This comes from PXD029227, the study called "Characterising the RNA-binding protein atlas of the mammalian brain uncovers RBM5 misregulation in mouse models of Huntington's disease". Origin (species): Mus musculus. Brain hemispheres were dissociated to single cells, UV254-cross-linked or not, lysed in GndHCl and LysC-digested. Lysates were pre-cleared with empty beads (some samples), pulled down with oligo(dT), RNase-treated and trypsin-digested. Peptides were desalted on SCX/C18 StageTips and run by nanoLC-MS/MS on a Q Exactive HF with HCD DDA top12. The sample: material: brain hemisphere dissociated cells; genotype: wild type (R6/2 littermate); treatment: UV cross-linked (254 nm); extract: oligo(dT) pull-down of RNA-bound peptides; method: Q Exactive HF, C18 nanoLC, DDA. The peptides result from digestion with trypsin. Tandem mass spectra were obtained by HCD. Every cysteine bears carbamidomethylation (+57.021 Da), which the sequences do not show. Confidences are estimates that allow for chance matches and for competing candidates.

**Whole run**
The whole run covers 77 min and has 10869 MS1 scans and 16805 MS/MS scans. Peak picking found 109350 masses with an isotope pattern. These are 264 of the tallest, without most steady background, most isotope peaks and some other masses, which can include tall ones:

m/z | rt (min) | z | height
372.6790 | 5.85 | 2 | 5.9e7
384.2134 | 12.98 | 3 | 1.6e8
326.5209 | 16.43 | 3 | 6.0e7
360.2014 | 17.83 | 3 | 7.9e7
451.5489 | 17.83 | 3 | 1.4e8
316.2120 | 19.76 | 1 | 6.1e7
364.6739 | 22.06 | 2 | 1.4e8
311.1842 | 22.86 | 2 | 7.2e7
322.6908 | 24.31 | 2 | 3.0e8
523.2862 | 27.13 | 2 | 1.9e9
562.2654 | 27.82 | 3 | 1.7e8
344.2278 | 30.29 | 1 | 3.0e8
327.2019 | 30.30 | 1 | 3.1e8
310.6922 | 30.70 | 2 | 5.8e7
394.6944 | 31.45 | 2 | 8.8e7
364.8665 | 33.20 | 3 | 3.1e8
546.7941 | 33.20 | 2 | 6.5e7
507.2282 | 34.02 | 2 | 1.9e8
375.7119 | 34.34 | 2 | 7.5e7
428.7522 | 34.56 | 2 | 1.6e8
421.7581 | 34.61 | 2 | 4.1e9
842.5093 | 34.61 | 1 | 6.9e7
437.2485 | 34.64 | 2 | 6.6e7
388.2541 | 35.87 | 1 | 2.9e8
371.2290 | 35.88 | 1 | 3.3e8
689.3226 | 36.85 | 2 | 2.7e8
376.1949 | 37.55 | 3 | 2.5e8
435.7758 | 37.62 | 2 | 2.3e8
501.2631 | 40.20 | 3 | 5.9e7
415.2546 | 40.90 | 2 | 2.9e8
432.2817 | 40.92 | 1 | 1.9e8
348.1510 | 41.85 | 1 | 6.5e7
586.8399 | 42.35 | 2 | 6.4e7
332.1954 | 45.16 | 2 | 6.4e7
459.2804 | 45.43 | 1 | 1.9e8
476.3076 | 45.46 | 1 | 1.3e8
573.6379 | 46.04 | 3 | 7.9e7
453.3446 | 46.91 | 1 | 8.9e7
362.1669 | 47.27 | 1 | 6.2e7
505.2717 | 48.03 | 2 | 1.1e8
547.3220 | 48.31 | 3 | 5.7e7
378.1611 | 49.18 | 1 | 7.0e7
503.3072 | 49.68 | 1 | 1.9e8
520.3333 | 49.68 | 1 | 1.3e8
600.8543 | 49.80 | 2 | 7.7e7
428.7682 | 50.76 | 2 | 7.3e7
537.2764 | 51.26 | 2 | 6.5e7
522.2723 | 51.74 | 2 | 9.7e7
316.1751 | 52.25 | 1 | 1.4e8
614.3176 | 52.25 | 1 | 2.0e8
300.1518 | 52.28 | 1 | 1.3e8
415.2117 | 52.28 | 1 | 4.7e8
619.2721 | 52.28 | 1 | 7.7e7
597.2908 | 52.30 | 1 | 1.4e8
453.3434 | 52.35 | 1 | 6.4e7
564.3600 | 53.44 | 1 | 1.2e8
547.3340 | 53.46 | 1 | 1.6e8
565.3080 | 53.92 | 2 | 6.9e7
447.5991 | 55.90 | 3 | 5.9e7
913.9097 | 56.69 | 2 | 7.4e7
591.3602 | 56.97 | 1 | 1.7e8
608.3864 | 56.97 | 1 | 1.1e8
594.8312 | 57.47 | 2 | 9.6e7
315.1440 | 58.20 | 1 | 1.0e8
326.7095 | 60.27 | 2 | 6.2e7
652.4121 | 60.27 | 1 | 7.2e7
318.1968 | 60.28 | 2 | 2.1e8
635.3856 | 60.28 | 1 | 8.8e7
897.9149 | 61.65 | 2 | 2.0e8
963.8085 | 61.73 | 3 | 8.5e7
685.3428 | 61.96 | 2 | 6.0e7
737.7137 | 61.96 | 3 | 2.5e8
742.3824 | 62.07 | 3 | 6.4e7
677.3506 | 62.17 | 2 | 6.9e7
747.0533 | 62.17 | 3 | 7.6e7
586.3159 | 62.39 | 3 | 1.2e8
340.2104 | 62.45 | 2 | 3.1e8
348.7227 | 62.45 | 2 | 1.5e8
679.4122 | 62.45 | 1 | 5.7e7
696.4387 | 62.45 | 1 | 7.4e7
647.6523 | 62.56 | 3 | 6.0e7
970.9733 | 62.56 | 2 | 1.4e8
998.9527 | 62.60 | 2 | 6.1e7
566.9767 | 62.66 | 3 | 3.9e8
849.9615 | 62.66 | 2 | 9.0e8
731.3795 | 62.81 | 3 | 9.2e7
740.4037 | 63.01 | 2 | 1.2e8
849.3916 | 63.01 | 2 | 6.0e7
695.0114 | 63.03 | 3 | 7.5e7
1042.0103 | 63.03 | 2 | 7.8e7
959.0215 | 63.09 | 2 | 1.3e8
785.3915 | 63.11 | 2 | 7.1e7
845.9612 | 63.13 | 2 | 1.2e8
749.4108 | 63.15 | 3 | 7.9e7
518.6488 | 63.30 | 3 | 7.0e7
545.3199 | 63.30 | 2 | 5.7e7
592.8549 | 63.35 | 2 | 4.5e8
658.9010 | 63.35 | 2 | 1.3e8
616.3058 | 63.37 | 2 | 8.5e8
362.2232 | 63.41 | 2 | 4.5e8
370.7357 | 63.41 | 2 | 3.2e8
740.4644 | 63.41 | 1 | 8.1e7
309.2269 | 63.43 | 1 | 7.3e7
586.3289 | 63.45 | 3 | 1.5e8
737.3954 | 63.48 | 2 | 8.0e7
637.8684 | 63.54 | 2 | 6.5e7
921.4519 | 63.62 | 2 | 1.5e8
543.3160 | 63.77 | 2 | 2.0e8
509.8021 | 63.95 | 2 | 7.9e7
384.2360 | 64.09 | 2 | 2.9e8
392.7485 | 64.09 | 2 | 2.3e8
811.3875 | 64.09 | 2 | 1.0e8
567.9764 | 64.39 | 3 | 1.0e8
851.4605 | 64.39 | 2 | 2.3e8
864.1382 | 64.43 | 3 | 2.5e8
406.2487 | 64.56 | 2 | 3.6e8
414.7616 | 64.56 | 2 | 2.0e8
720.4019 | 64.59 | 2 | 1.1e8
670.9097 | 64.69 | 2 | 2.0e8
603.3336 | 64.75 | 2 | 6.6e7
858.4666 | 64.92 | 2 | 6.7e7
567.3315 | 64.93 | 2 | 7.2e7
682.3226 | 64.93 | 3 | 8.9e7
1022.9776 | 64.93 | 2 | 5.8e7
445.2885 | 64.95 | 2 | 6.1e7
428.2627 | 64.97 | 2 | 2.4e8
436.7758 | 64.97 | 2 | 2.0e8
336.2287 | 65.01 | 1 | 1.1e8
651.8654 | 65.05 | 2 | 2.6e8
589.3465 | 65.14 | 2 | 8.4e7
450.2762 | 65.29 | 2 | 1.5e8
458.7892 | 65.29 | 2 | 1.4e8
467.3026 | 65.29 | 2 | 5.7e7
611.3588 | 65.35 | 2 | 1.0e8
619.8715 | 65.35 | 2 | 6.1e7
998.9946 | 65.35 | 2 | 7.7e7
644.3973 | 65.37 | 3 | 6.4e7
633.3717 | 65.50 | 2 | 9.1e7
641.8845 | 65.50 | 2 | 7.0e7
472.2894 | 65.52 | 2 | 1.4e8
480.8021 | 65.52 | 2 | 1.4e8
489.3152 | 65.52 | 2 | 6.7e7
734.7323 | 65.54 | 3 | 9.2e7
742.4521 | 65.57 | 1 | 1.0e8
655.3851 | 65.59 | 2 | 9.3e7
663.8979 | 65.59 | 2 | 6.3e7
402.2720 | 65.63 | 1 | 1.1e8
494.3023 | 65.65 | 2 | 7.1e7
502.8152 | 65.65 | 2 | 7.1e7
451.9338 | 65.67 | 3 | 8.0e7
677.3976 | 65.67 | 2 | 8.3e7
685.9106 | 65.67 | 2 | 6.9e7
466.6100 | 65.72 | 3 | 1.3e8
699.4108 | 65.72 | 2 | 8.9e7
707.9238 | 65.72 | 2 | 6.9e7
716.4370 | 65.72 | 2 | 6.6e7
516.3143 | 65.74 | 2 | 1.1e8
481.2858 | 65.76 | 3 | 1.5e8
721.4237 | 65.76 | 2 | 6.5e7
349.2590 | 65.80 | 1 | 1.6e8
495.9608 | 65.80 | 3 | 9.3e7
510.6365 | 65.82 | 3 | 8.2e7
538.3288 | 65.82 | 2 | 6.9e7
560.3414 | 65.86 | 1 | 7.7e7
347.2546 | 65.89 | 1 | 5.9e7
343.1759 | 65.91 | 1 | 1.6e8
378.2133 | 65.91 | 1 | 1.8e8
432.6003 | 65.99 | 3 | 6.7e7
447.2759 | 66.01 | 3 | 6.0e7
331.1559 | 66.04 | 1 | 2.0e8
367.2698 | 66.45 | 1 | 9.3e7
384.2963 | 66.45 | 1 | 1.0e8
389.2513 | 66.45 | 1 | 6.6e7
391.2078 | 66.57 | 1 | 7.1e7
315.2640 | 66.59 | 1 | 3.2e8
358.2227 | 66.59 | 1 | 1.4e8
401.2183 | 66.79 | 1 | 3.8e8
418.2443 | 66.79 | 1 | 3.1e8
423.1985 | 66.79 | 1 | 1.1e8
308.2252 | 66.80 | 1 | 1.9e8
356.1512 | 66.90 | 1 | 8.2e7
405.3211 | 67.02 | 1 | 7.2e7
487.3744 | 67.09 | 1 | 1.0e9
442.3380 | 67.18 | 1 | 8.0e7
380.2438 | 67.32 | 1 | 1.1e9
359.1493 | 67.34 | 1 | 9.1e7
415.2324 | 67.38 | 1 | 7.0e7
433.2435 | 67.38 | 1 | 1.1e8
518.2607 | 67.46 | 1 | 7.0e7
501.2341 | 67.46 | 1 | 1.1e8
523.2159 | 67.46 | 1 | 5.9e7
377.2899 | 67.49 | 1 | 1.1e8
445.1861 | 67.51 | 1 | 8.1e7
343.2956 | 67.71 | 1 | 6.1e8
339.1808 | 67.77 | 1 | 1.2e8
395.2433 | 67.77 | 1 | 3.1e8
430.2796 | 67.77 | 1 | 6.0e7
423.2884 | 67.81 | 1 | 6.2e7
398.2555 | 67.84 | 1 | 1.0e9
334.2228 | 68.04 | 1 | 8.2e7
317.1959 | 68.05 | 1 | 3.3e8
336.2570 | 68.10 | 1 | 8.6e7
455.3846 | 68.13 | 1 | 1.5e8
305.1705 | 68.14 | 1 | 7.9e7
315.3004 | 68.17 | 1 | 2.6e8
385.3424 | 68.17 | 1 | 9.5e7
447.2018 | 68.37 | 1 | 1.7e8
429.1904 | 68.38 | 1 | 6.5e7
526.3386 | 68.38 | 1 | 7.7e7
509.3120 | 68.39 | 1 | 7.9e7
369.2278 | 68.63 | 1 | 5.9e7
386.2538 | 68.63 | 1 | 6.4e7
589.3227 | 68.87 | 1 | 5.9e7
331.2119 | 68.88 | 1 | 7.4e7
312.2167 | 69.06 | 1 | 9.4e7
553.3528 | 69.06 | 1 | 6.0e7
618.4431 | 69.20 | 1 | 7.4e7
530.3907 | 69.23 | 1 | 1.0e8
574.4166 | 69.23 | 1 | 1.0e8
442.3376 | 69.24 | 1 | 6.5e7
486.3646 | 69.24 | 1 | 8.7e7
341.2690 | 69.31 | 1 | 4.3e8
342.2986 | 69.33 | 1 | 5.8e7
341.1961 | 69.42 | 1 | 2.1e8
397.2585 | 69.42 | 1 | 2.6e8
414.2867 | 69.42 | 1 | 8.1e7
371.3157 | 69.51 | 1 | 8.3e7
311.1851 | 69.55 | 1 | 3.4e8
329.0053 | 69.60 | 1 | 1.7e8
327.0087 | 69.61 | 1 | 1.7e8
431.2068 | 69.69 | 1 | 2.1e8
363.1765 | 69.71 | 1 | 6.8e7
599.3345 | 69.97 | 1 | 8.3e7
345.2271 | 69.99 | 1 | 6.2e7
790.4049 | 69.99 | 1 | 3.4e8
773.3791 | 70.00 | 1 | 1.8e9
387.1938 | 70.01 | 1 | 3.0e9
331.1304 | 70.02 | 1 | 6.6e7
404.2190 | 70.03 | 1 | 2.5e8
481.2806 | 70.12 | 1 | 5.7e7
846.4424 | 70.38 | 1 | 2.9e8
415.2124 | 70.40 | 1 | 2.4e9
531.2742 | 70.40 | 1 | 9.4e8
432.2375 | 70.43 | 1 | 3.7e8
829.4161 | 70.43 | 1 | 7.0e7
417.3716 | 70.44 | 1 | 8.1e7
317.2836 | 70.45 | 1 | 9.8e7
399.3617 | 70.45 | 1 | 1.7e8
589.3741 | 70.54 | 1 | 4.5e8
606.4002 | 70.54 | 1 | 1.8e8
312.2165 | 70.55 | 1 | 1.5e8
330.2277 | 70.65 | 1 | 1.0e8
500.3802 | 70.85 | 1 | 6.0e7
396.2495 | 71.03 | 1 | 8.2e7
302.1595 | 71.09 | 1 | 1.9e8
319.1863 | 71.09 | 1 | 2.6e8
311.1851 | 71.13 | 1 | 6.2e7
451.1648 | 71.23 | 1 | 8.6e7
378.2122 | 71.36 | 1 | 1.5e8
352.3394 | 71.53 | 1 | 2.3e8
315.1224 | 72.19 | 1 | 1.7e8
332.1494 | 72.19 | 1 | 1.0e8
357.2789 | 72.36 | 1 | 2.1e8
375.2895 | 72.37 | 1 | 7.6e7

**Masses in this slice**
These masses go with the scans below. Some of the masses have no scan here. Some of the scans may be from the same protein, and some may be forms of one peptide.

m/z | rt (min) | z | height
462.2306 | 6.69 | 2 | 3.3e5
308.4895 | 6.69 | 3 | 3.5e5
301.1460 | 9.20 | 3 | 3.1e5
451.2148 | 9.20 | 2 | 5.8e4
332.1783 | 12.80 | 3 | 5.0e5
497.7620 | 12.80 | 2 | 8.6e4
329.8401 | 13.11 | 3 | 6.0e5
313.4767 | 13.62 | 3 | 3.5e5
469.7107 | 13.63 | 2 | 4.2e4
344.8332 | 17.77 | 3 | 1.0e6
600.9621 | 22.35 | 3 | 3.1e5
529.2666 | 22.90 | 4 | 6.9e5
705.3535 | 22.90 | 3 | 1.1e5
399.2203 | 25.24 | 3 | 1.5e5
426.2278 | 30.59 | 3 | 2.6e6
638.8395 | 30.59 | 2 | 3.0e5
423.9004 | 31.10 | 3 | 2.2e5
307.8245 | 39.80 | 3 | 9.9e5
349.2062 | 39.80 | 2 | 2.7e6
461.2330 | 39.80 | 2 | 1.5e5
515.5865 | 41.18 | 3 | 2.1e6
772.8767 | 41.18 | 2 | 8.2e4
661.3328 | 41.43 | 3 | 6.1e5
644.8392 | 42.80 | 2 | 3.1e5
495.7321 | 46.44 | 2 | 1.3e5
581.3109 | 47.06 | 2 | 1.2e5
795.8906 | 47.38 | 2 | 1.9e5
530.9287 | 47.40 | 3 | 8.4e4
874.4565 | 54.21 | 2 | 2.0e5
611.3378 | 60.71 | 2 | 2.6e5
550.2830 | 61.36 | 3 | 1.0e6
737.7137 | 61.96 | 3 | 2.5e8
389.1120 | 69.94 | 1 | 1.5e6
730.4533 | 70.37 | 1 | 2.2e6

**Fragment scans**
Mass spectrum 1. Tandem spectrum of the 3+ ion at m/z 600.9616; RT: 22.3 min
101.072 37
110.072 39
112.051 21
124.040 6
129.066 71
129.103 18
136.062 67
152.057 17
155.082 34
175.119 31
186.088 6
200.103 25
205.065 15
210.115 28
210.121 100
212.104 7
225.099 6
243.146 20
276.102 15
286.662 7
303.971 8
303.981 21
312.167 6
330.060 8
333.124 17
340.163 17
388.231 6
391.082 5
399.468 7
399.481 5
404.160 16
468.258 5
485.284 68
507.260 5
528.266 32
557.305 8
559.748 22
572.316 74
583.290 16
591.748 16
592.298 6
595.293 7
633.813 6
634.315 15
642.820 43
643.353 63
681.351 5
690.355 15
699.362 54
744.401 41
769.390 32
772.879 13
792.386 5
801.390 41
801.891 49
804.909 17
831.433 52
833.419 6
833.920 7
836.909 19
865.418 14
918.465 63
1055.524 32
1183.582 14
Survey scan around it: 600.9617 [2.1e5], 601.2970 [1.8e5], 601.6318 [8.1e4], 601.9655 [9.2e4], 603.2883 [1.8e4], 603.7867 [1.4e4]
Candidate: AGAGM[+15.9949]ITQHSSTASPVNR
Conf.: 99%
Protein: SAFB-like transcription modulator (Sltm, Q8CH25)
Fragment ions: 175.119 y1 | 388.231 y3 | 485.284 y4 | 243.146 y4++ | 572.316 y5 | 286.662 y5++ | 643.353 y6 | 744.401 y7 | 831.433 y8 | 918.465 y9 | 1055.524 y10 | 528.266 y10++ | 1183.582 y11 | 592.298 y11++ | 642.820 y12++ | 699.362 y13++ | 772.879 y14++ | 801.390 y15++ | 836.909 y16++ | 865.418 y17++ | 129.066 b2 | 200.103 b3 | 404.160 b5 | 468.258 y4-NH3 | 583.290 y11-H2O++ | 633.813 y12-H2O++ | 690.355 y13-H2O++ | 769.390 y15-CH4SO++ | 792.386 y15-H2O++ | 804.909 y16-CH4SO++ | 833.419 y17-CH4SO++ | 340.163 b5-CH4SO | 101.072 a2 | 186.088 int(GAG) | 205.065 int(GM[+15.9949]) | 225.099 int(HS) | 276.102 int(AGM[+15.9949]) | 333.124 int(GAGM[+15.9949]) | 110.072 Imm-H | 801.891 y15++ iso1 | 833.920 y17-CH4SO++ iso1

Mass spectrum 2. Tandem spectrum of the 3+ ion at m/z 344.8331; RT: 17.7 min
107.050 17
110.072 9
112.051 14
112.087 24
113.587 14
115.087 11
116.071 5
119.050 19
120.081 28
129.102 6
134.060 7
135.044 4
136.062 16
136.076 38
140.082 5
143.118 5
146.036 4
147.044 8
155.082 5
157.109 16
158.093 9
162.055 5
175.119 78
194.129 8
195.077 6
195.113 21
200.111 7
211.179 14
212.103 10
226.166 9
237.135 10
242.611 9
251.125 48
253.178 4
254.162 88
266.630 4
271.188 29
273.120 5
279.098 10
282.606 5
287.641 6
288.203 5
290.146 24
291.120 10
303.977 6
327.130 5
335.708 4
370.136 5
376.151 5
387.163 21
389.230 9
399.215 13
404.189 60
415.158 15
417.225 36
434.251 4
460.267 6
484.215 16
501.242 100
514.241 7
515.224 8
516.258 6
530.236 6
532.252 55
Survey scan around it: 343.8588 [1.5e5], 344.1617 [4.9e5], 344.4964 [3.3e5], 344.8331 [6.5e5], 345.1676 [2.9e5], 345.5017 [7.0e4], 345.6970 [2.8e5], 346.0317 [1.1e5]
Candidate: RP[+15.9949]FDPNDR
Conf.: 70%
Protein: Serine/arginine-rich splicing factor 7 (Srsf7, Q8BL97), if the peptide is right
Fragment ions: 175.119 y1 | 290.146 y2 | 404.189 y3 | 501.242 y4 | 251.125 y4++ | 417.225 b3 | 532.252 b4 | 266.630 b4++ | 157.109 y1-H2O | 158.093 y1-NH3 | 273.120 y2-NH3 | 387.163 y3-NH3 | 484.215 y4-NH3 | 242.611 y4-NH3++ | 399.215 b3-H2O | 200.111 b3-H2O++ | 514.241 b4-H2O | 515.224 b4-NH3 | 389.230 a3 | 212.103 int(PN) | 327.130 int(DPN) | 376.151 int(P[+15.9949]FD) | 112.087 Imm-R-NH3 | 120.081 Imm-F

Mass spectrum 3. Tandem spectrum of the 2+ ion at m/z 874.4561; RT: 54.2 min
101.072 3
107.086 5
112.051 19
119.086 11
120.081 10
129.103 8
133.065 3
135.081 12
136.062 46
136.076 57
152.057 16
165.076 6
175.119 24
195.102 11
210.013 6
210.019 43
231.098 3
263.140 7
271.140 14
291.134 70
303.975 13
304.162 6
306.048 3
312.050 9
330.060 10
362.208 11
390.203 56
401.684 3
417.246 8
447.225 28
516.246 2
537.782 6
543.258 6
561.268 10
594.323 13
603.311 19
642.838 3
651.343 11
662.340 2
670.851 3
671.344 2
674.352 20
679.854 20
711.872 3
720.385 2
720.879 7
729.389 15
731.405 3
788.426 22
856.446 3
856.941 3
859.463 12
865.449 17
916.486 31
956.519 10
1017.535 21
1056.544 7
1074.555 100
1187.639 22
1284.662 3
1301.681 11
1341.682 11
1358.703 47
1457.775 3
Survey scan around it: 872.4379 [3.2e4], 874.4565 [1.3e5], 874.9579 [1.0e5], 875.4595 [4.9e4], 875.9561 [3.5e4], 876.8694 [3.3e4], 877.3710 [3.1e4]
Candidate: [+27.9949]-VYVGNLGTGAGKGELER
Conf.: 90%
Protein: Serine/arginine-rich splicing factor 7 (Srsf7, Q8BL97)
Fragment ions: 175.119 y1 | 304.162 y2 | 417.246 y3 | 603.311 y5 | 731.405 y6 | 788.426 y7 | 859.463 y8 | 916.486 y9 | 1017.535 y10 | 1074.555 y11 | 537.782 y11++ | 1187.639 y12 | 594.323 y12++ | 1301.681 y13 | 651.343 y13++ | 1358.703 y14 | 679.854 y14++ | 1457.775 y15 | 729.389 y15++ | 291.134 b2 | 390.203 b3 | 447.225 b4 | 561.268 b5 | 674.352 b6 | 1056.544 y11-H2O | 1284.662 y13-NH3 | 642.838 y13-NH3++ | 1341.682 y14-NH3 | 670.851 y14-H2O++ | 671.344 y14-NH3++ | 720.385 y15-H2O++ | 720.879 y15-NH3++ | 543.258 b5-H2O | 263.140 a2 | 362.208 a3 | 865.449 parent-H2O++ | 271.140 int(VGN) | 136.076 Imm-Y

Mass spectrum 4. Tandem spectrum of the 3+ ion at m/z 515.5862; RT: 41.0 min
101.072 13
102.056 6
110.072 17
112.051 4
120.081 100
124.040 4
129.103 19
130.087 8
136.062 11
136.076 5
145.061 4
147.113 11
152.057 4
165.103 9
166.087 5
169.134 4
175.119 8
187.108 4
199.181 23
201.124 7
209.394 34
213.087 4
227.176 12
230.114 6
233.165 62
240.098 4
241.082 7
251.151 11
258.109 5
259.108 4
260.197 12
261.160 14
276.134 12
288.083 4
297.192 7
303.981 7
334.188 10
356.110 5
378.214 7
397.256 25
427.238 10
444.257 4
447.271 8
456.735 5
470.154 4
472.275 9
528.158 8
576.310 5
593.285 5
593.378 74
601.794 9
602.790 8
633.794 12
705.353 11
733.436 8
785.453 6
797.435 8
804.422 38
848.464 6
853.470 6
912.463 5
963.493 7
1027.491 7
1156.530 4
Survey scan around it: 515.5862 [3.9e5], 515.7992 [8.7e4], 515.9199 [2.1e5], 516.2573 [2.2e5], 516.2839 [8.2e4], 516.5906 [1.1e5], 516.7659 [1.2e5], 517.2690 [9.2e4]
Candidate: LFQEDN[+0.9840]GM[+15.9949]PVHLK
Conf.: 99%
Protein: Cytochrome c oxidase subunit 7A2, mitochondrial (Cox7a2, P48771)
Fragment ions: 147.113 y1 | 260.197 y2 | 397.256 y3 | 593.378 y5 | 297.192 y5++ | 797.435 y7 | 912.463 y8 | 456.735 y8++ | 1027.491 y9 | 1156.530 y10 | 261.160 b2 | 129.103 y1-H2O | 130.087 y1-NH3 | 733.436 y7-CH4SO | 848.464 y8-CH4SO | 963.493 y9-CH4SO | 633.794 y11-H2O++ | 233.165 a2 | 230.114 int(QE-CO) | 240.098 int(QE-H2O) | 251.151 int(HL) | 258.109 int(QE) | 276.134 int(FQ) | 288.083 int(DN[+0.9840]G) | 334.188 int(PVH) | 447.271 int(PVHL) | 101.072 Imm-Q | 102.056 Imm-E | 110.072 Imm-H | 120.081 Imm-F

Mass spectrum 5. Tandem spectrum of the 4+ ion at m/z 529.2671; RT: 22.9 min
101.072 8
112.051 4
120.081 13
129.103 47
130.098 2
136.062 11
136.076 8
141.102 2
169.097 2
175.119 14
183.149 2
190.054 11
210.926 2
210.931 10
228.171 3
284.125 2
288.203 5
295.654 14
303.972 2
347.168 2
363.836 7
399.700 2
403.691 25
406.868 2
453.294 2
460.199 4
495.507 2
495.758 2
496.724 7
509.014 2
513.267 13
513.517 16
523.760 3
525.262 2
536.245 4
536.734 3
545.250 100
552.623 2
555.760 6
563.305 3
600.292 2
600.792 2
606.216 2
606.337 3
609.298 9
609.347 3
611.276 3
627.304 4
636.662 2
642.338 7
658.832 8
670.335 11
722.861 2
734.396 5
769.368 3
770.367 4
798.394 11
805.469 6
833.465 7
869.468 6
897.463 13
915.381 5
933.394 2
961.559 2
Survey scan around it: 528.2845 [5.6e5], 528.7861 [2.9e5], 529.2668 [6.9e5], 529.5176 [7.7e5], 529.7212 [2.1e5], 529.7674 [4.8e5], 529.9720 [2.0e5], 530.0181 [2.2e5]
Candidate: [+42.0106]-M[+15.9949]NRPIQVKPADSESRGDR
Conf.: 99%
Protein: CUGBP Elav-like family member 3 (Celf3, Q8CIN6)
Fragment ions: 175.119 y1 | 347.168 y3 | 295.654 y5++ | 403.691 y7++ | 496.724 y9++ | 545.250 y10++ | 363.836 y10+++ | 609.298 y11++ | 658.832 y12++ | 722.861 y13++ | 642.338 y17+++ | 190.054 b1 | 460.199 b3 | 670.335 b5 | 798.394 b6 | 399.700 b6++ | 897.463 b7 | 536.245 y10-H2O++ | 536.734 y10-NH3++ | 600.292 y11-H2O++ | 606.337 b5-CH4SO | 734.396 b6-CH4SO | 833.465 b7-CH4SO | 961.559 b8-CH4SO | 869.468 a7 | 513.267 parent-CH4SO++++ | 141.102 int(PA-CO) | 169.097 int(PA) | 228.171 int(VK) | 284.125 int(PAD) | 101.072 Imm-Q | 513.517 parent-CH4SO++++ iso1 | 600.792 y11-H2O++ iso1

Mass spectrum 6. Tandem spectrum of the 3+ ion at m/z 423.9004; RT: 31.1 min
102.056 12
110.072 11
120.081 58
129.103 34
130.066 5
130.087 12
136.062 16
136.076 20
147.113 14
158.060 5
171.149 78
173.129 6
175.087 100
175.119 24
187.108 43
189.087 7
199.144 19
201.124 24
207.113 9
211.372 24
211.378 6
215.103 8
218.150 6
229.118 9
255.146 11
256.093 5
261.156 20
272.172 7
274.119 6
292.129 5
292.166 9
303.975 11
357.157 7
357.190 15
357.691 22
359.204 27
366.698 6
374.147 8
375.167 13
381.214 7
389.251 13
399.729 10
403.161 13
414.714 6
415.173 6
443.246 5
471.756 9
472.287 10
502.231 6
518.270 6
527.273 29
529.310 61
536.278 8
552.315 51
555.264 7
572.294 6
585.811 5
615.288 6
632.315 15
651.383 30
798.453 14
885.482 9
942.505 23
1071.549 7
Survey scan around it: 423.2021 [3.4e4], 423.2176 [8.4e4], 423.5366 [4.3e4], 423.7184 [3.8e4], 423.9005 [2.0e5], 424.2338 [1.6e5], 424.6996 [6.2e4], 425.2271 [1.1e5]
Candidate: VVEGSFVYKGGK
Conf.: 99%
Protein: Rab GDP dissociation inhibitor alpha (Gdi1, P50396)
Fragment ions: 147.113 y1 | 261.156 y3 | 389.251 y4 | 552.315 y5 | 651.383 y6 | 798.453 y7 | 399.729 y7++ | 885.482 y8 | 443.246 y8++ | 942.505 y9 | 471.756 y9++ | 1071.549 y10 | 536.278 y10++ | 585.811 y11++ | 199.144 b2 | 129.103 y1-H2O | 130.087 y1-NH3 | 187.108 y2-NH3 | 527.273 y10-H2O++ | 171.149 a2 | 201.124 int(VE-CO) | 229.118 int(VE) | 274.119 int(GSF-H2O) | 292.129 int(GSF) | 292.166 int(YK) | 102.056 Imm-E | 120.081 Imm-F | 136.076 Imm-Y

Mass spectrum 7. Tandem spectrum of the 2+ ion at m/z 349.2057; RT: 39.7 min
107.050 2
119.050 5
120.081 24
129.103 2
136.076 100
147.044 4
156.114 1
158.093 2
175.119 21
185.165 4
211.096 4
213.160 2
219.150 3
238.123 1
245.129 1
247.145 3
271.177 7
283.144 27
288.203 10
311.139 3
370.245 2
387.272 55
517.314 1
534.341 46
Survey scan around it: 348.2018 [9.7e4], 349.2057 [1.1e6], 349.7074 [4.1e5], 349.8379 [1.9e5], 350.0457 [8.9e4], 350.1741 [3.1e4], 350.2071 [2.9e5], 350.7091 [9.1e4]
Candidate: unassigned

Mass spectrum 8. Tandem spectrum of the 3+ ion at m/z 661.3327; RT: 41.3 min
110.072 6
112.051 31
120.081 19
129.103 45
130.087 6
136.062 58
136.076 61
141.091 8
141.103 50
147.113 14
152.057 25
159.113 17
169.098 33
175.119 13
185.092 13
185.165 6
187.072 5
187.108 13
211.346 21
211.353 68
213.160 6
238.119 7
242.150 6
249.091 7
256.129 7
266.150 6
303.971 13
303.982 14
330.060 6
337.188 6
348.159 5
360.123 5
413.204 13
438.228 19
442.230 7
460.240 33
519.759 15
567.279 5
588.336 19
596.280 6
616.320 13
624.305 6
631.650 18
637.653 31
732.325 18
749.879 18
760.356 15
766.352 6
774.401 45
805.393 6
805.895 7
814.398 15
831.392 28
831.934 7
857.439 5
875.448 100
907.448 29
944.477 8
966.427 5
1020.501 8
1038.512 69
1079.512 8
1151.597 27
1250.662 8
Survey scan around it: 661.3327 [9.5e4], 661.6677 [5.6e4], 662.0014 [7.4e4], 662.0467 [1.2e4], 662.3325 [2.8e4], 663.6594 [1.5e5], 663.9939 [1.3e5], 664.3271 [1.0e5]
Candidate: APSVETM[+15.9949]VLYTGEKPSEK
Conf.: 99%
Protein: Large ribosomal subunit protein bL32m (Mrpl32, Q9DCI9)
Fragment ions: 147.113 y1 | 460.240 y4 | 588.336 y5 | 774.401 y7 | 875.448 y8 | 438.228 y8++ | 1038.512 y9 | 519.759 y9++ | 1151.597 y10 | 1250.662 y11 | 749.879 y13++ | 814.398 y14++ | 907.448 y16++ | 637.653 y17+++ | 169.098 b2 | 256.129 b3 | 732.325 b7 | 831.392 b8 | 944.477 b9 | 129.103 y1-H2O | 130.087 y1-NH3 | 442.230 y4-H2O | 857.439 y8-H2O | 1020.501 y9-H2O | 805.393 y14-H2O++ | 238.119 b3-H2O | 337.188 b4-H2O | 567.279 b6-H2O | 141.103 a2 | 159.113 int(SV-CO) | 185.092 int(PS) | 185.165 int(VL-CO) | 187.072 int(GE) | 187.108 int(SV) | 213.160 int(VL) | 249.091 int(TM[+15.9949]) | 348.159 int(TM[+15.9949]V) | 413.204 int(PSVE) | 136.076 Imm-Y | 805.895 y14-H2O++ iso1

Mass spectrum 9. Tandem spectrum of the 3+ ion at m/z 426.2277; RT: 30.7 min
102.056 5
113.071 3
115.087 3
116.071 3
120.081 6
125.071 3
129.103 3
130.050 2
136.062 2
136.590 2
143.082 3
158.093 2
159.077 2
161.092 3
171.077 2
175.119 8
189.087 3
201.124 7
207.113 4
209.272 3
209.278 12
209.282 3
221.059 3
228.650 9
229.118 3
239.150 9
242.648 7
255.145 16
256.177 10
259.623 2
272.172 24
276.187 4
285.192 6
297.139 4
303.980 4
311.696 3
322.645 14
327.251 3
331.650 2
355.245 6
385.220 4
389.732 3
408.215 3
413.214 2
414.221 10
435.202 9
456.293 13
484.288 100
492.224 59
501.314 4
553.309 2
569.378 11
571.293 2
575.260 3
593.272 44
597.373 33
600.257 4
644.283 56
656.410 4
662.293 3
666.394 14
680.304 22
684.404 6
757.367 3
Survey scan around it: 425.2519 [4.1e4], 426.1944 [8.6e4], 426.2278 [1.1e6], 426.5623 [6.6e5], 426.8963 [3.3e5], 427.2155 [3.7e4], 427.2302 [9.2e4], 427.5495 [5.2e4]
Candidate: VRVELSTGM[+31.9898]PR
Conf.: 90%
Protein: Serine/arginine-rich splicing factor 7 (Srsf7, Q8BL97)
Fragment ions: 175.119 y1 | 272.172 y2 | 136.590 y2++ | 435.202 y3 | 492.224 y4 | 593.272 y5 | 297.139 y5++ | 680.304 y6 | 256.177 b2 | 355.245 b3 | 484.288 b4 | 242.648 b4++ | 597.373 b5 | 684.404 b6 | 158.093 y1-NH3 | 255.145 y2-NH3 | 575.260 y5-H2O | 662.293 y6-H2O | 331.650 y6-H2O++ | 239.150 b2-NH3 | 666.394 b6-H2O | 327.251 a3 | 456.293 a4 | 569.378 a5 | 656.410 a6 | 159.077 int(TG) | 161.092 int(ST-CO) | 171.077 int(ST-H2O) | 189.087 int(ST) | 201.124 int(LS) | 221.059 int(GM[+31.9898]) | 229.118 int(VE) | 385.220 int(RVE) | 102.056 Imm-E

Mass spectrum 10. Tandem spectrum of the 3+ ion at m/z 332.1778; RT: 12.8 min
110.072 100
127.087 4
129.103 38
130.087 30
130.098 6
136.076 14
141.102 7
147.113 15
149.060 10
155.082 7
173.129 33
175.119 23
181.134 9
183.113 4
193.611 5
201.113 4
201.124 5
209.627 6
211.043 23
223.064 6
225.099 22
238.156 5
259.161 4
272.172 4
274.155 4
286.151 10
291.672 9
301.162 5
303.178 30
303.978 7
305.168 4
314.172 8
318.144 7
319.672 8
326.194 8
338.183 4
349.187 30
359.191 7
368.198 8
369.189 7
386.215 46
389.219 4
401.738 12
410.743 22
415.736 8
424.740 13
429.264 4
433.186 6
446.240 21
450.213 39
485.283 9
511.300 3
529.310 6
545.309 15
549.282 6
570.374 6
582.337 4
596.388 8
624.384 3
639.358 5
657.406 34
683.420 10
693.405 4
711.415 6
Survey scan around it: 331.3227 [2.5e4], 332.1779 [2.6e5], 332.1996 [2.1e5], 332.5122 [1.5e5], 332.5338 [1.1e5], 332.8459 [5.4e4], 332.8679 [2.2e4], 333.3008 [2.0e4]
Candidate: KYGPVM[+15.9949]QR
Conf.: 99%
Protein: Nck-associated protein 1 (Nckap1, P28660)
Fragment ions: 175.119 y1 | 303.178 y2 | 450.213 y3 | 549.282 y4 | 349.187 b3 | 446.240 b4 | 545.309 b5 | 286.151 y2-NH3 | 386.215 y3-CH4SO | 433.186 y3-NH3 | 485.283 y4-CH4SO | 582.337 y5-CH4SO | 639.358 y6-CH4SO | 274.155 b2-H2O | 318.144 int(YGP) | 136.076 Imm-Y

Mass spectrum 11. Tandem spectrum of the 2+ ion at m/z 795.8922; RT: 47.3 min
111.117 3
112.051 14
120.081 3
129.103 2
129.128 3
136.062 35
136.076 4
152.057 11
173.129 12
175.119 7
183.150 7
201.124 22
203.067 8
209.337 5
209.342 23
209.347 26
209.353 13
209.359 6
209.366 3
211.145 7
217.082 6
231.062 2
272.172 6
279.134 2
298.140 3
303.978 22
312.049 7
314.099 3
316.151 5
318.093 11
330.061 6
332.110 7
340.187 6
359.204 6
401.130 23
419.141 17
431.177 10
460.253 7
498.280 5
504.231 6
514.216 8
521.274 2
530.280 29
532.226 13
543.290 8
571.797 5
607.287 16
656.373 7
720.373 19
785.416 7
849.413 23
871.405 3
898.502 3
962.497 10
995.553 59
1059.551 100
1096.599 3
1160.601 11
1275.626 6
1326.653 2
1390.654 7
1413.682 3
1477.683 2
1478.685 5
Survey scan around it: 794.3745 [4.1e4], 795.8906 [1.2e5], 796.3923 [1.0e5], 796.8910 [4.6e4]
Candidate: ISDDTPLEIM[+15.9949]TSPR
Conf.: 99%
Protein: BCAS3 microtubule associated cell migration factor (Bcas3, Q8CCN5)
Fragment ions: 175.119 y1 | 272.172 y2 | 359.204 y3 | 460.253 y4 | 607.287 y5 | 720.373 y6 | 849.413 y7 | 962.497 y8 | 1059.551 y9 | 530.280 y9++ | 1160.601 y10 | 1275.626 y11 | 1390.654 y12 | 1477.683 y13 | 201.124 b2 | 316.151 b3 | 431.177 b4 | 532.226 b5 | 871.405 b8 | 543.290 y5-CH4SO | 656.373 y6-CH4SO | 785.416 y7-CH4SO | 898.502 y8-CH4SO | 995.553 y9-CH4SO | 498.280 y9-CH4SO++ | 521.274 y9-H2O++ | 1096.599 y10-CH4SO | 571.797 y10-H2O++ | 1326.653 y12-CH4SO | 1413.682 y13-CH4SO | 298.140 b3-H2O | 514.216 b5-H2O | 173.129 a2 | 504.231 a5 | 183.150 int(PL-CO) | 203.067 int(SD) | 211.145 int(PL) | 217.082 int(DT) | 231.062 int(DD) | 314.099 int(DDT-H2O) | 318.093 int(SDD) | 332.110 int(DDT) | 340.187 int(PLE) | 419.141 int(SDDT)

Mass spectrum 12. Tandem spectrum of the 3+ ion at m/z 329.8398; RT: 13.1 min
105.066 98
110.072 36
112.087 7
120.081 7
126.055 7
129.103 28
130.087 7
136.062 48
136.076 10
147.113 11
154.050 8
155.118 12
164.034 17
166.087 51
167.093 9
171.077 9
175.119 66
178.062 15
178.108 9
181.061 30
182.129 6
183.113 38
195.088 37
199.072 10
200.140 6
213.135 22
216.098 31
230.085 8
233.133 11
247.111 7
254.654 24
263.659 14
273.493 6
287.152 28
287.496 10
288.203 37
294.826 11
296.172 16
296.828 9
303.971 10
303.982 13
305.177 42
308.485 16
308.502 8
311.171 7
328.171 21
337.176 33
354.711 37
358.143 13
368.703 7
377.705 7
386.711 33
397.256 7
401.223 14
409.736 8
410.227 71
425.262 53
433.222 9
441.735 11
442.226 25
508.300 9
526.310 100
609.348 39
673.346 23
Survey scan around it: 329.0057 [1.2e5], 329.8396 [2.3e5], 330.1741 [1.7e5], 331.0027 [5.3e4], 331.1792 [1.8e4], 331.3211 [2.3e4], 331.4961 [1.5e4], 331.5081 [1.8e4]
Candidate: SQVM[+15.9949]THLR
Conf.: 99%
Protein: Amyloid-beta precursor protein (App, P12023)
Fragment ions: 175.119 y1 | 288.203 y2 | 425.262 y3 | 213.135 y3++ | 526.310 y4 | 263.659 y4++ | 673.346 y5 | 337.176 y5++ | 386.711 y6++ | 216.098 b2 | 508.300 y4-H2O | 254.654 y4-H2O++ | 609.348 y5-CH4SO | 305.177 y5-CH4SO++ | 328.171 y5-H2O++ | 354.711 y6-CH4SO++ | 377.705 y6-H2O++ | 441.735 y7-H2O++ | 442.226 y7-NH3++ | 199.072 b2-NH3 | 110.072 Imm-H | 112.087 Imm-R-NH3

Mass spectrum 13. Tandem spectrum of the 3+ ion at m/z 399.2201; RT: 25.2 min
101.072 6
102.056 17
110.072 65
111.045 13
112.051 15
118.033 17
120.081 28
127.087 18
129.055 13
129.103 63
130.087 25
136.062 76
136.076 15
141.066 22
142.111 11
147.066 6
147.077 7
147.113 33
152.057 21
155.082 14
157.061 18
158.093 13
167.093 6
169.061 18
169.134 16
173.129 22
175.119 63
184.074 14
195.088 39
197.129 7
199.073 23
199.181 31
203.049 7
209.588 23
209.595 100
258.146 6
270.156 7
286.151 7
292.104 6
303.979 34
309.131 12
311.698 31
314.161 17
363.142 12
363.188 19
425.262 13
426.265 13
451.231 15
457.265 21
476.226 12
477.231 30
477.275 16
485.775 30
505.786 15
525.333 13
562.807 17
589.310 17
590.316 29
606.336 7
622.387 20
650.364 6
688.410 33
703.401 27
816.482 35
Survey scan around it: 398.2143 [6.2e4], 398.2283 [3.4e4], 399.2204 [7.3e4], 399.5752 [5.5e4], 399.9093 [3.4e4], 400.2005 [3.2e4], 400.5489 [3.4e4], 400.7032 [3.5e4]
Candidate: ANGHLLLNSEK
Conf.: 99%
Protein: Leucine--tRNA ligase, cytoplasmic (Lars1, Q8BMJ2)
Fragment ions: 147.113 y1 | 363.188 y3 | 477.231 y4 | 590.316 y5 | 703.401 y6 | 816.482 y7 | 477.275 y8++ | 505.786 y9++ | 562.807 y10++ | 606.336 b6 | 129.103 y1-H2O | 130.087 y1-NH3 | 258.146 y2-H2O | 169.061 b2-NH3 | 363.142 b4-NH3 | 476.226 b5-NH3 | 589.310 b6-NH3 | 158.093 a2 | 309.131 int(NGH) | 102.056 Imm-E | 110.072 Imm-H

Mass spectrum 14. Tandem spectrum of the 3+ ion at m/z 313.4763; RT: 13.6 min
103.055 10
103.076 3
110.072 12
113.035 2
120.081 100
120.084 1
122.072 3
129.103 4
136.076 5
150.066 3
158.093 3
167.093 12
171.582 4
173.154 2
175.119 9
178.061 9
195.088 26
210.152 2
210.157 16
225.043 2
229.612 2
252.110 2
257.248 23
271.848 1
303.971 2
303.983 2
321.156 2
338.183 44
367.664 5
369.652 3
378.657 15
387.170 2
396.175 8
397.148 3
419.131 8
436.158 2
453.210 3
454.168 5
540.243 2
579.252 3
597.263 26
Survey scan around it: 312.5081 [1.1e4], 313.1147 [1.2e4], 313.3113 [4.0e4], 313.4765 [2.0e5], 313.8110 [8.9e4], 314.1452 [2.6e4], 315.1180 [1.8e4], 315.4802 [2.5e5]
Candidate: FGHGSDYR
Conf.: 99%
Protein: SAFB-like transcription modulator (Sltm, Q8CH25)
Fragment ions: 175.119 y1 | 338.183 y2 | 453.210 y3 | 540.243 y4 | 597.263 y5 | 367.664 y6++ | 396.175 y7++ | 171.582 b3++ | 158.093 y1-NH3 | 321.156 y2-NH3 | 579.252 y5-H2O | 387.170 y7-H2O++ | 167.093 int(GH-CO) | 195.088 int(GH) | 252.110 int(GHG) | 397.148 int(HGSD) | 110.072 Imm-H | 120.081 Imm-F | 136.076 Imm-Y

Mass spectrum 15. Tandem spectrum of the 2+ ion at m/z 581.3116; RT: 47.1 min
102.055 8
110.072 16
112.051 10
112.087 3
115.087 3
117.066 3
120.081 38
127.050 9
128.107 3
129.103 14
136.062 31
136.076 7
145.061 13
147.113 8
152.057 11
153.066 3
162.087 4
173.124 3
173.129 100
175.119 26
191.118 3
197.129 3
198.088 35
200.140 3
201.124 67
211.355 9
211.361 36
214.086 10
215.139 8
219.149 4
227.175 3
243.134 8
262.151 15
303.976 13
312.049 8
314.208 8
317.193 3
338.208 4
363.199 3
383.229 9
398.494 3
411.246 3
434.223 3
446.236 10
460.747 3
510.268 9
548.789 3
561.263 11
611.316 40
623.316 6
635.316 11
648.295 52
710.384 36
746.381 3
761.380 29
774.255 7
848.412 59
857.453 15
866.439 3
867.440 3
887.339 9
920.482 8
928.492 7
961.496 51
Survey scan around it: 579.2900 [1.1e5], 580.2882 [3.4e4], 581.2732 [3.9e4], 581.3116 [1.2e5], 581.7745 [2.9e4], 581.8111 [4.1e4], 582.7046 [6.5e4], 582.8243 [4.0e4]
Candidate: SILSISDEAAR
Conf.: 99%
Protein: Cysteine--tRNA ligase, cytoplasmic (Cars1, Q9ER72)
Fragment ions: 175.119 y1 | 317.193 y3 | 446.236 y4 | 561.263 y5 | 648.295 y6 | 761.380 y7 | 848.412 y8 | 961.496 y9 | 201.124 b2 | 314.208 b3 | 383.229 b4-H2O | 173.129 a2 | 227.175 int(IL) | 102.055 Imm-E | 112.087 Imm-R-NH3

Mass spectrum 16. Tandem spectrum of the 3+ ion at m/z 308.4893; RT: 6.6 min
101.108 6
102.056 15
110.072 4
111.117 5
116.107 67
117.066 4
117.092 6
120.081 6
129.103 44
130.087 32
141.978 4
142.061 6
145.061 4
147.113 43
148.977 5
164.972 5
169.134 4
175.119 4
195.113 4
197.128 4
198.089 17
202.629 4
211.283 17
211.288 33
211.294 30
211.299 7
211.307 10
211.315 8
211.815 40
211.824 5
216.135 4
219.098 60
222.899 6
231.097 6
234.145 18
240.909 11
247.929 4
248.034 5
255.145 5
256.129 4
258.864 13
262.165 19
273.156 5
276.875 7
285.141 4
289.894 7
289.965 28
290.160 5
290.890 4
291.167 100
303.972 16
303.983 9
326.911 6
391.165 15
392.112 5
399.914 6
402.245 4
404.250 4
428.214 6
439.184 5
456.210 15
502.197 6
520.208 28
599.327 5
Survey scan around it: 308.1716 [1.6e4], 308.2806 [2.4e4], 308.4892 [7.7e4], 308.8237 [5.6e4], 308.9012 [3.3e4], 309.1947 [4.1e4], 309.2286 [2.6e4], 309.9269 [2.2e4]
Candidate: KM[+15.9949]DELGSK
Conf.: 99%
Protein: Claudin-11 (Cldn11, Q60771)
Fragment ions: 147.113 y1 | 234.145 y2 | 291.167 y3 | 404.250 y4 | 202.629 y4++ | 391.165 b3 | 520.208 b4 | 129.103 y1-H2O | 130.087 y1-NH3 | 216.135 y2-H2O | 273.156 y3-H2O | 456.210 b4-CH4SO | 502.197 b4-H2O | 101.108 a1 | 392.112 int(M[+15.9949]DE) | 102.056 Imm-E

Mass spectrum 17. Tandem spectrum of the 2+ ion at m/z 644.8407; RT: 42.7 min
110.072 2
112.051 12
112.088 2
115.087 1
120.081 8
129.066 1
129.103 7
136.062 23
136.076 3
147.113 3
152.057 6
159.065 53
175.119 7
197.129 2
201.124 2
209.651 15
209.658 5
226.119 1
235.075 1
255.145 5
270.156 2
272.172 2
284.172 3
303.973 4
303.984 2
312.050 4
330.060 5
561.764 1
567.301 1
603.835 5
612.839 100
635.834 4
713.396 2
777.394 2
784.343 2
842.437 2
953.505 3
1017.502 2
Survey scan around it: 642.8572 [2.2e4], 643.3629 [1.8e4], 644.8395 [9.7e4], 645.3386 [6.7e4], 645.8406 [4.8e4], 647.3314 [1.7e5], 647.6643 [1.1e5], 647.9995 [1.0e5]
Candidate: [+27.9949]-VRVELSTGM[+15.9949]PR
Conf.: 35%
Protein: Serine/arginine-rich splicing factor 7 (Srsf7, Q8BL97), if the peptide is right
Fragment ions: 175.119 y1 | 272.172 y2 | 777.394 y7 | 284.172 b2 | 1017.502 b9 | 255.145 y2-NH3 | 713.396 y7-CH4SO | 842.437 y8-CH4SO | 953.505 b9-CH4SO | 612.839 parent-CH4SO++ | 635.834 parent-H2O++ | 112.088 Imm-R-NH3

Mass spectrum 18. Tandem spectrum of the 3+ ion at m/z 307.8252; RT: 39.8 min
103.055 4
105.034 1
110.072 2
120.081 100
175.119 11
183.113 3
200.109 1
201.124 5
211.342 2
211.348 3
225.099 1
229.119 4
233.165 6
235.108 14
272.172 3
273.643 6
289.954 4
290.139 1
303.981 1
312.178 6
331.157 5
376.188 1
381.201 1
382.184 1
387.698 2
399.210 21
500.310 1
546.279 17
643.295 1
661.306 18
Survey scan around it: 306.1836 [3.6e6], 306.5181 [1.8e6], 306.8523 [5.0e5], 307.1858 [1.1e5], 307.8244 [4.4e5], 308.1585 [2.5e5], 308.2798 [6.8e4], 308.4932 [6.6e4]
Candidate: FLDFSHR
Conf.: 99%
Protein: SAFB-like transcription modulator (Sltm, Q8CH25)
Fragment ions: 175.119 y1 | 312.178 y2 | 399.210 y3 | 200.109 y3++ | 546.279 y4 | 273.643 y4++ | 661.306 y5 | 331.157 y5++ | 387.698 y6++ | 376.188 b3 | 381.201 y3-H2O | 382.184 y3-NH3 | 643.295 y5-H2O | 233.165 a2 | 201.124 int(LD-CO) | 225.099 int(SH) | 229.119 int(LD) | 235.108 int(FS) | 110.072 Imm-H | 120.081 Imm-F

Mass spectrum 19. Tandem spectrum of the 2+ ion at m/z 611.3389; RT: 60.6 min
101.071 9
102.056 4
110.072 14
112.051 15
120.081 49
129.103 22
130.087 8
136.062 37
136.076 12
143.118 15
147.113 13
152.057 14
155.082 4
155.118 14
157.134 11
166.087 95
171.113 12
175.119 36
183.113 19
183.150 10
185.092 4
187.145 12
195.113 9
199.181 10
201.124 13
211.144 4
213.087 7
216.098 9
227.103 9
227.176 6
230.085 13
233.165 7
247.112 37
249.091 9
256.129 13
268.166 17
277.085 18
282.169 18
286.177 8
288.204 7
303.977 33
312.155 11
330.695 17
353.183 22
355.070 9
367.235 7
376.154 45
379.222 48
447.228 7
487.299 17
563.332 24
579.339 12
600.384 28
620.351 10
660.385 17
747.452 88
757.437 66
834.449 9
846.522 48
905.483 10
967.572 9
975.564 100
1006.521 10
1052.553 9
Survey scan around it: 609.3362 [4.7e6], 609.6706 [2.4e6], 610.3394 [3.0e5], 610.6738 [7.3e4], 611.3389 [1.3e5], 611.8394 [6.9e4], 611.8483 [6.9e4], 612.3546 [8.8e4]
Candidate: VM[+15.9949]EVFLAQLR
Conf.: 99%
Protein: GPI-anchor transamidase component PIGS (Pigs, Q6PD26)
Fragment ions: 175.119 y1 | 288.204 y2 | 487.299 y4 | 600.384 y5 | 747.452 y6 | 846.522 y7 | 975.564 y8 | 247.112 b2 | 376.154 b3 | 183.113 b2-CH4SO | 312.155 b3-CH4SO | 579.339 parent-CH4SO++ | 101.071 Imm-Q | 102.056 Imm-E | 120.081 Imm-F

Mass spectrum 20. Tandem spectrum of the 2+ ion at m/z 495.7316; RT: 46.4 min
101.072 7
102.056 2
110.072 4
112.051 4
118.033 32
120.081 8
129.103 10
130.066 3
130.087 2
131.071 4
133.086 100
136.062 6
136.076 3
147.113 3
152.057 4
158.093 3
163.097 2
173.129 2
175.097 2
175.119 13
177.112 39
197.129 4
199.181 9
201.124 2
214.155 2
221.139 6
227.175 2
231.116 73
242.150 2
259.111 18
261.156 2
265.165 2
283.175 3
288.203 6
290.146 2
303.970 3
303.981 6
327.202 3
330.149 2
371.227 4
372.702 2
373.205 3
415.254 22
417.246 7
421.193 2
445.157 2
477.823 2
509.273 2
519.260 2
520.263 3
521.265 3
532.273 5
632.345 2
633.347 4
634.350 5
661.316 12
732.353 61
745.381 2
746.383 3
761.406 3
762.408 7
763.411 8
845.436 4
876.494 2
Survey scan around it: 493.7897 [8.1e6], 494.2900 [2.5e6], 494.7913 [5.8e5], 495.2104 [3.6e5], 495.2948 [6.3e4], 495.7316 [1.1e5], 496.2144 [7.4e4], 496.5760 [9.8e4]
Candidate: [-17.0265]-QFAEEQQK
Conf.: 90%
Protein: Synergin gamma (Synrg, Q5SV85)
Fragment ions: 147.113 y1 | 532.273 y4 | 661.316 y5 | 732.353 y6 | 259.111 b2 | 330.149 b3 | 129.103 y1-H2O | 130.087 y1-NH3 | 231.116 a2 | 101.072 Imm-Q | 102.056 Imm-E | 120.081 Imm-F

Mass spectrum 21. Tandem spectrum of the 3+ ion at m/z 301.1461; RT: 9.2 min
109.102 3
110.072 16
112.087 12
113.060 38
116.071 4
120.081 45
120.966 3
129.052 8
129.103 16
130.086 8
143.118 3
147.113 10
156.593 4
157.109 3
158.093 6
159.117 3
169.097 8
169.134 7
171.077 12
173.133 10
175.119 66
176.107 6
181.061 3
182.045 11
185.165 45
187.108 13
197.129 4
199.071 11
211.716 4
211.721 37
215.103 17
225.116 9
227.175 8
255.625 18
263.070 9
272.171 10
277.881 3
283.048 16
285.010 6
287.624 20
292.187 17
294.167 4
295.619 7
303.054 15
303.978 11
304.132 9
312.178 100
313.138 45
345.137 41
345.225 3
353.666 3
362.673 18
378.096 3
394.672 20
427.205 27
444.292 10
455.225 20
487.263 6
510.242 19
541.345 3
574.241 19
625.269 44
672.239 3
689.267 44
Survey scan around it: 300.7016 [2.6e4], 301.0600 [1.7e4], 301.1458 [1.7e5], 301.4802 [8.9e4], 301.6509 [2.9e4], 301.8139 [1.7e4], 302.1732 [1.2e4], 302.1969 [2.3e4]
Candidate: LVDM[+15.9949]DHR
Conf.: 99%
Protein: Ceramide-1-phosphate transfer protein (Cptp, Q8BS40)
Fragment ions: 175.119 y1 | 312.178 y2 | 156.593 y2++ | 427.205 y3 | 574.241 y4 | 287.624 y4++ | 689.267 y5 | 345.137 y5++ | 394.672 y6++ | 157.109 y1-H2O | 158.093 y1-NH3 | 294.167 y2-H2O | 510.242 y4-CH4SO | 255.625 y4-CH4SO++ | 625.269 y5-CH4SO | 672.239 y5-NH3 | 313.138 y5-CH4SO++ | 362.673 y6-CH4SO++ | 185.165 a2 | 378.096 int(DM[+15.9949]D) | 110.072 Imm-H | 112.087 Imm-R-NH3

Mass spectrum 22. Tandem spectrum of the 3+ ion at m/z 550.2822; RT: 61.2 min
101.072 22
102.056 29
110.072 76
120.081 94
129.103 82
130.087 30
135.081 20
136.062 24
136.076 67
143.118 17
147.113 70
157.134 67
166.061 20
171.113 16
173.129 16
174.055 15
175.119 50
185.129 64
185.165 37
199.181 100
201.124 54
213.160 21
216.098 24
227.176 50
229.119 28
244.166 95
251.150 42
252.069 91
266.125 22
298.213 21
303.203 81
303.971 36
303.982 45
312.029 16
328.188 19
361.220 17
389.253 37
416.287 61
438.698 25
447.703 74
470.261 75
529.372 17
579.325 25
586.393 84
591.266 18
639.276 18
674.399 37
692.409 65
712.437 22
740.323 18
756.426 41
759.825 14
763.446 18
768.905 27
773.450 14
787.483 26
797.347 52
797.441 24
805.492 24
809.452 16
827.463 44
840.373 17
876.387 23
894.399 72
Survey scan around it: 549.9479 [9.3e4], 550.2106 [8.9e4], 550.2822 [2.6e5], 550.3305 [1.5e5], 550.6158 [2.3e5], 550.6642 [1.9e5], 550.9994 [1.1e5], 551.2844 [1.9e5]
Candidate: unidentified

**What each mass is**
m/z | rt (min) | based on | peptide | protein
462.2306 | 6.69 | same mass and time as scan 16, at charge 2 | KM[+15.9949]DELGSK | Cldn11
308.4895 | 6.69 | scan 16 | KM[+15.9949]DELGSK | Cldn11
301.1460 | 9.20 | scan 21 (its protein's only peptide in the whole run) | LVDM[+15.9949]DHR | Cptp (rests on one peptide)
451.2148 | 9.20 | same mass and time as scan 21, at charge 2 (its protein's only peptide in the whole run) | LVDM[+15.9949]DHR | Cptp (rests on one peptide)
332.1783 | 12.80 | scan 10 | KYGPVM[+15.9949]QR | Nckap1
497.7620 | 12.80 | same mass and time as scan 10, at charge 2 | KYGPVM[+15.9949]QR | Nckap1
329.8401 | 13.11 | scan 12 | SQVM[+15.9949]THLR | App
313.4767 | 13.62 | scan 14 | FGHGSDYR | Sltm
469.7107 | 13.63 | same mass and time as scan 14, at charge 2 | FGHGSDYR | Sltm
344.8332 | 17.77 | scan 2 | RP[+15.9949]FDPNDR (uncertain) | Srsf7, if the peptide is right
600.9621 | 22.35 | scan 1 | AGAGM[+15.9949]ITQHSSTASPVNR | Sltm
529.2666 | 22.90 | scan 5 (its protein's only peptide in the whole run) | [+42.0106]-M[+15.9949]NRPIQVKPADSESRGDR | Celf3 (rests on one peptide)
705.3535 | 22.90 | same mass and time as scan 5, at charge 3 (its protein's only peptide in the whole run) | [+42.0106]-M[+15.9949]NRPIQVKPADSESRGDR | Celf3 (rests on one peptide)
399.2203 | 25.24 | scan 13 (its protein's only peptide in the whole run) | ANGHLLLNSEK | Lars1 (rests on one peptide)
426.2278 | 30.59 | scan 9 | VRVELSTGM[+31.9898]PR | Srsf7
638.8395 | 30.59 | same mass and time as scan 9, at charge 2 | VRVELSTGM[+31.9898]PR | Srsf7
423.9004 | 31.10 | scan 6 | VVEGSFVYKGGK | Gdi1
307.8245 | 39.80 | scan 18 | FLDFSHR | Sltm
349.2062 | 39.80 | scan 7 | unlabelled | -
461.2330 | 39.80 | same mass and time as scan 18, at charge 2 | FLDFSHR | Sltm
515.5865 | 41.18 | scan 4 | LFQEDN[+0.9840]GM[+15.9949]PVHLK | Cox7a2
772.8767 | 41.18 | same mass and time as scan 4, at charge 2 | LFQEDN[+0.9840]GM[+15.9949]PVHLK | Cox7a2
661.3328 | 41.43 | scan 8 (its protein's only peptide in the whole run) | APSVETM[+15.9949]VLYTGEKPSEK | Mrpl32 (rests on one peptide)
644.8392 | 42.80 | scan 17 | [+27.9949]-VRVELSTGM[+15.9949]PR (only a guess) | Srsf7, if the peptide is right
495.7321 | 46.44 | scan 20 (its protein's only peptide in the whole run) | [-17.0265]-QFAEEQQK | Synrg (rests on one peptide)
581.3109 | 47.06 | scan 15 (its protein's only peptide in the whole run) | SILSISDEAAR | Cars1 (rests on one peptide)
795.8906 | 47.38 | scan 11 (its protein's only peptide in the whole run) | ISDDTPLEIM[+15.9949]TSPR | Bcas3 (rests on one peptide)
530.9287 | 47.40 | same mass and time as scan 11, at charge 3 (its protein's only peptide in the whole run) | ISDDTPLEIM[+15.9949]TSPR | Bcas3 (rests on one peptide)
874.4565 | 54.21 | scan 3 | [+27.9949]-VYVGNLGTGAGKGELER | Srsf7
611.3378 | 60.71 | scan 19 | VM[+15.9949]EVFLAQLR | Pigs
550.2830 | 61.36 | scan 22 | unlabelled | -
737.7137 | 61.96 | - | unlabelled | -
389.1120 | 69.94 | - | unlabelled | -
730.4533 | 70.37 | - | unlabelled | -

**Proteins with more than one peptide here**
- Scans 1, 14 and 18: 3 peptides of SAFB-like transcription modulator (Sltm, Q8CH25). These scans cover residues 754-761, 766-772 and 986-1003 of its 1031 residues.
- Scans 3 and 9: 2 peptides of Serine/arginine-rich splicing factor 7 (Srsf7, Q8BL97). These scans cover residues 42-58 and 106-116 of its 267 residues. Scans 2 and 17 may belong here too.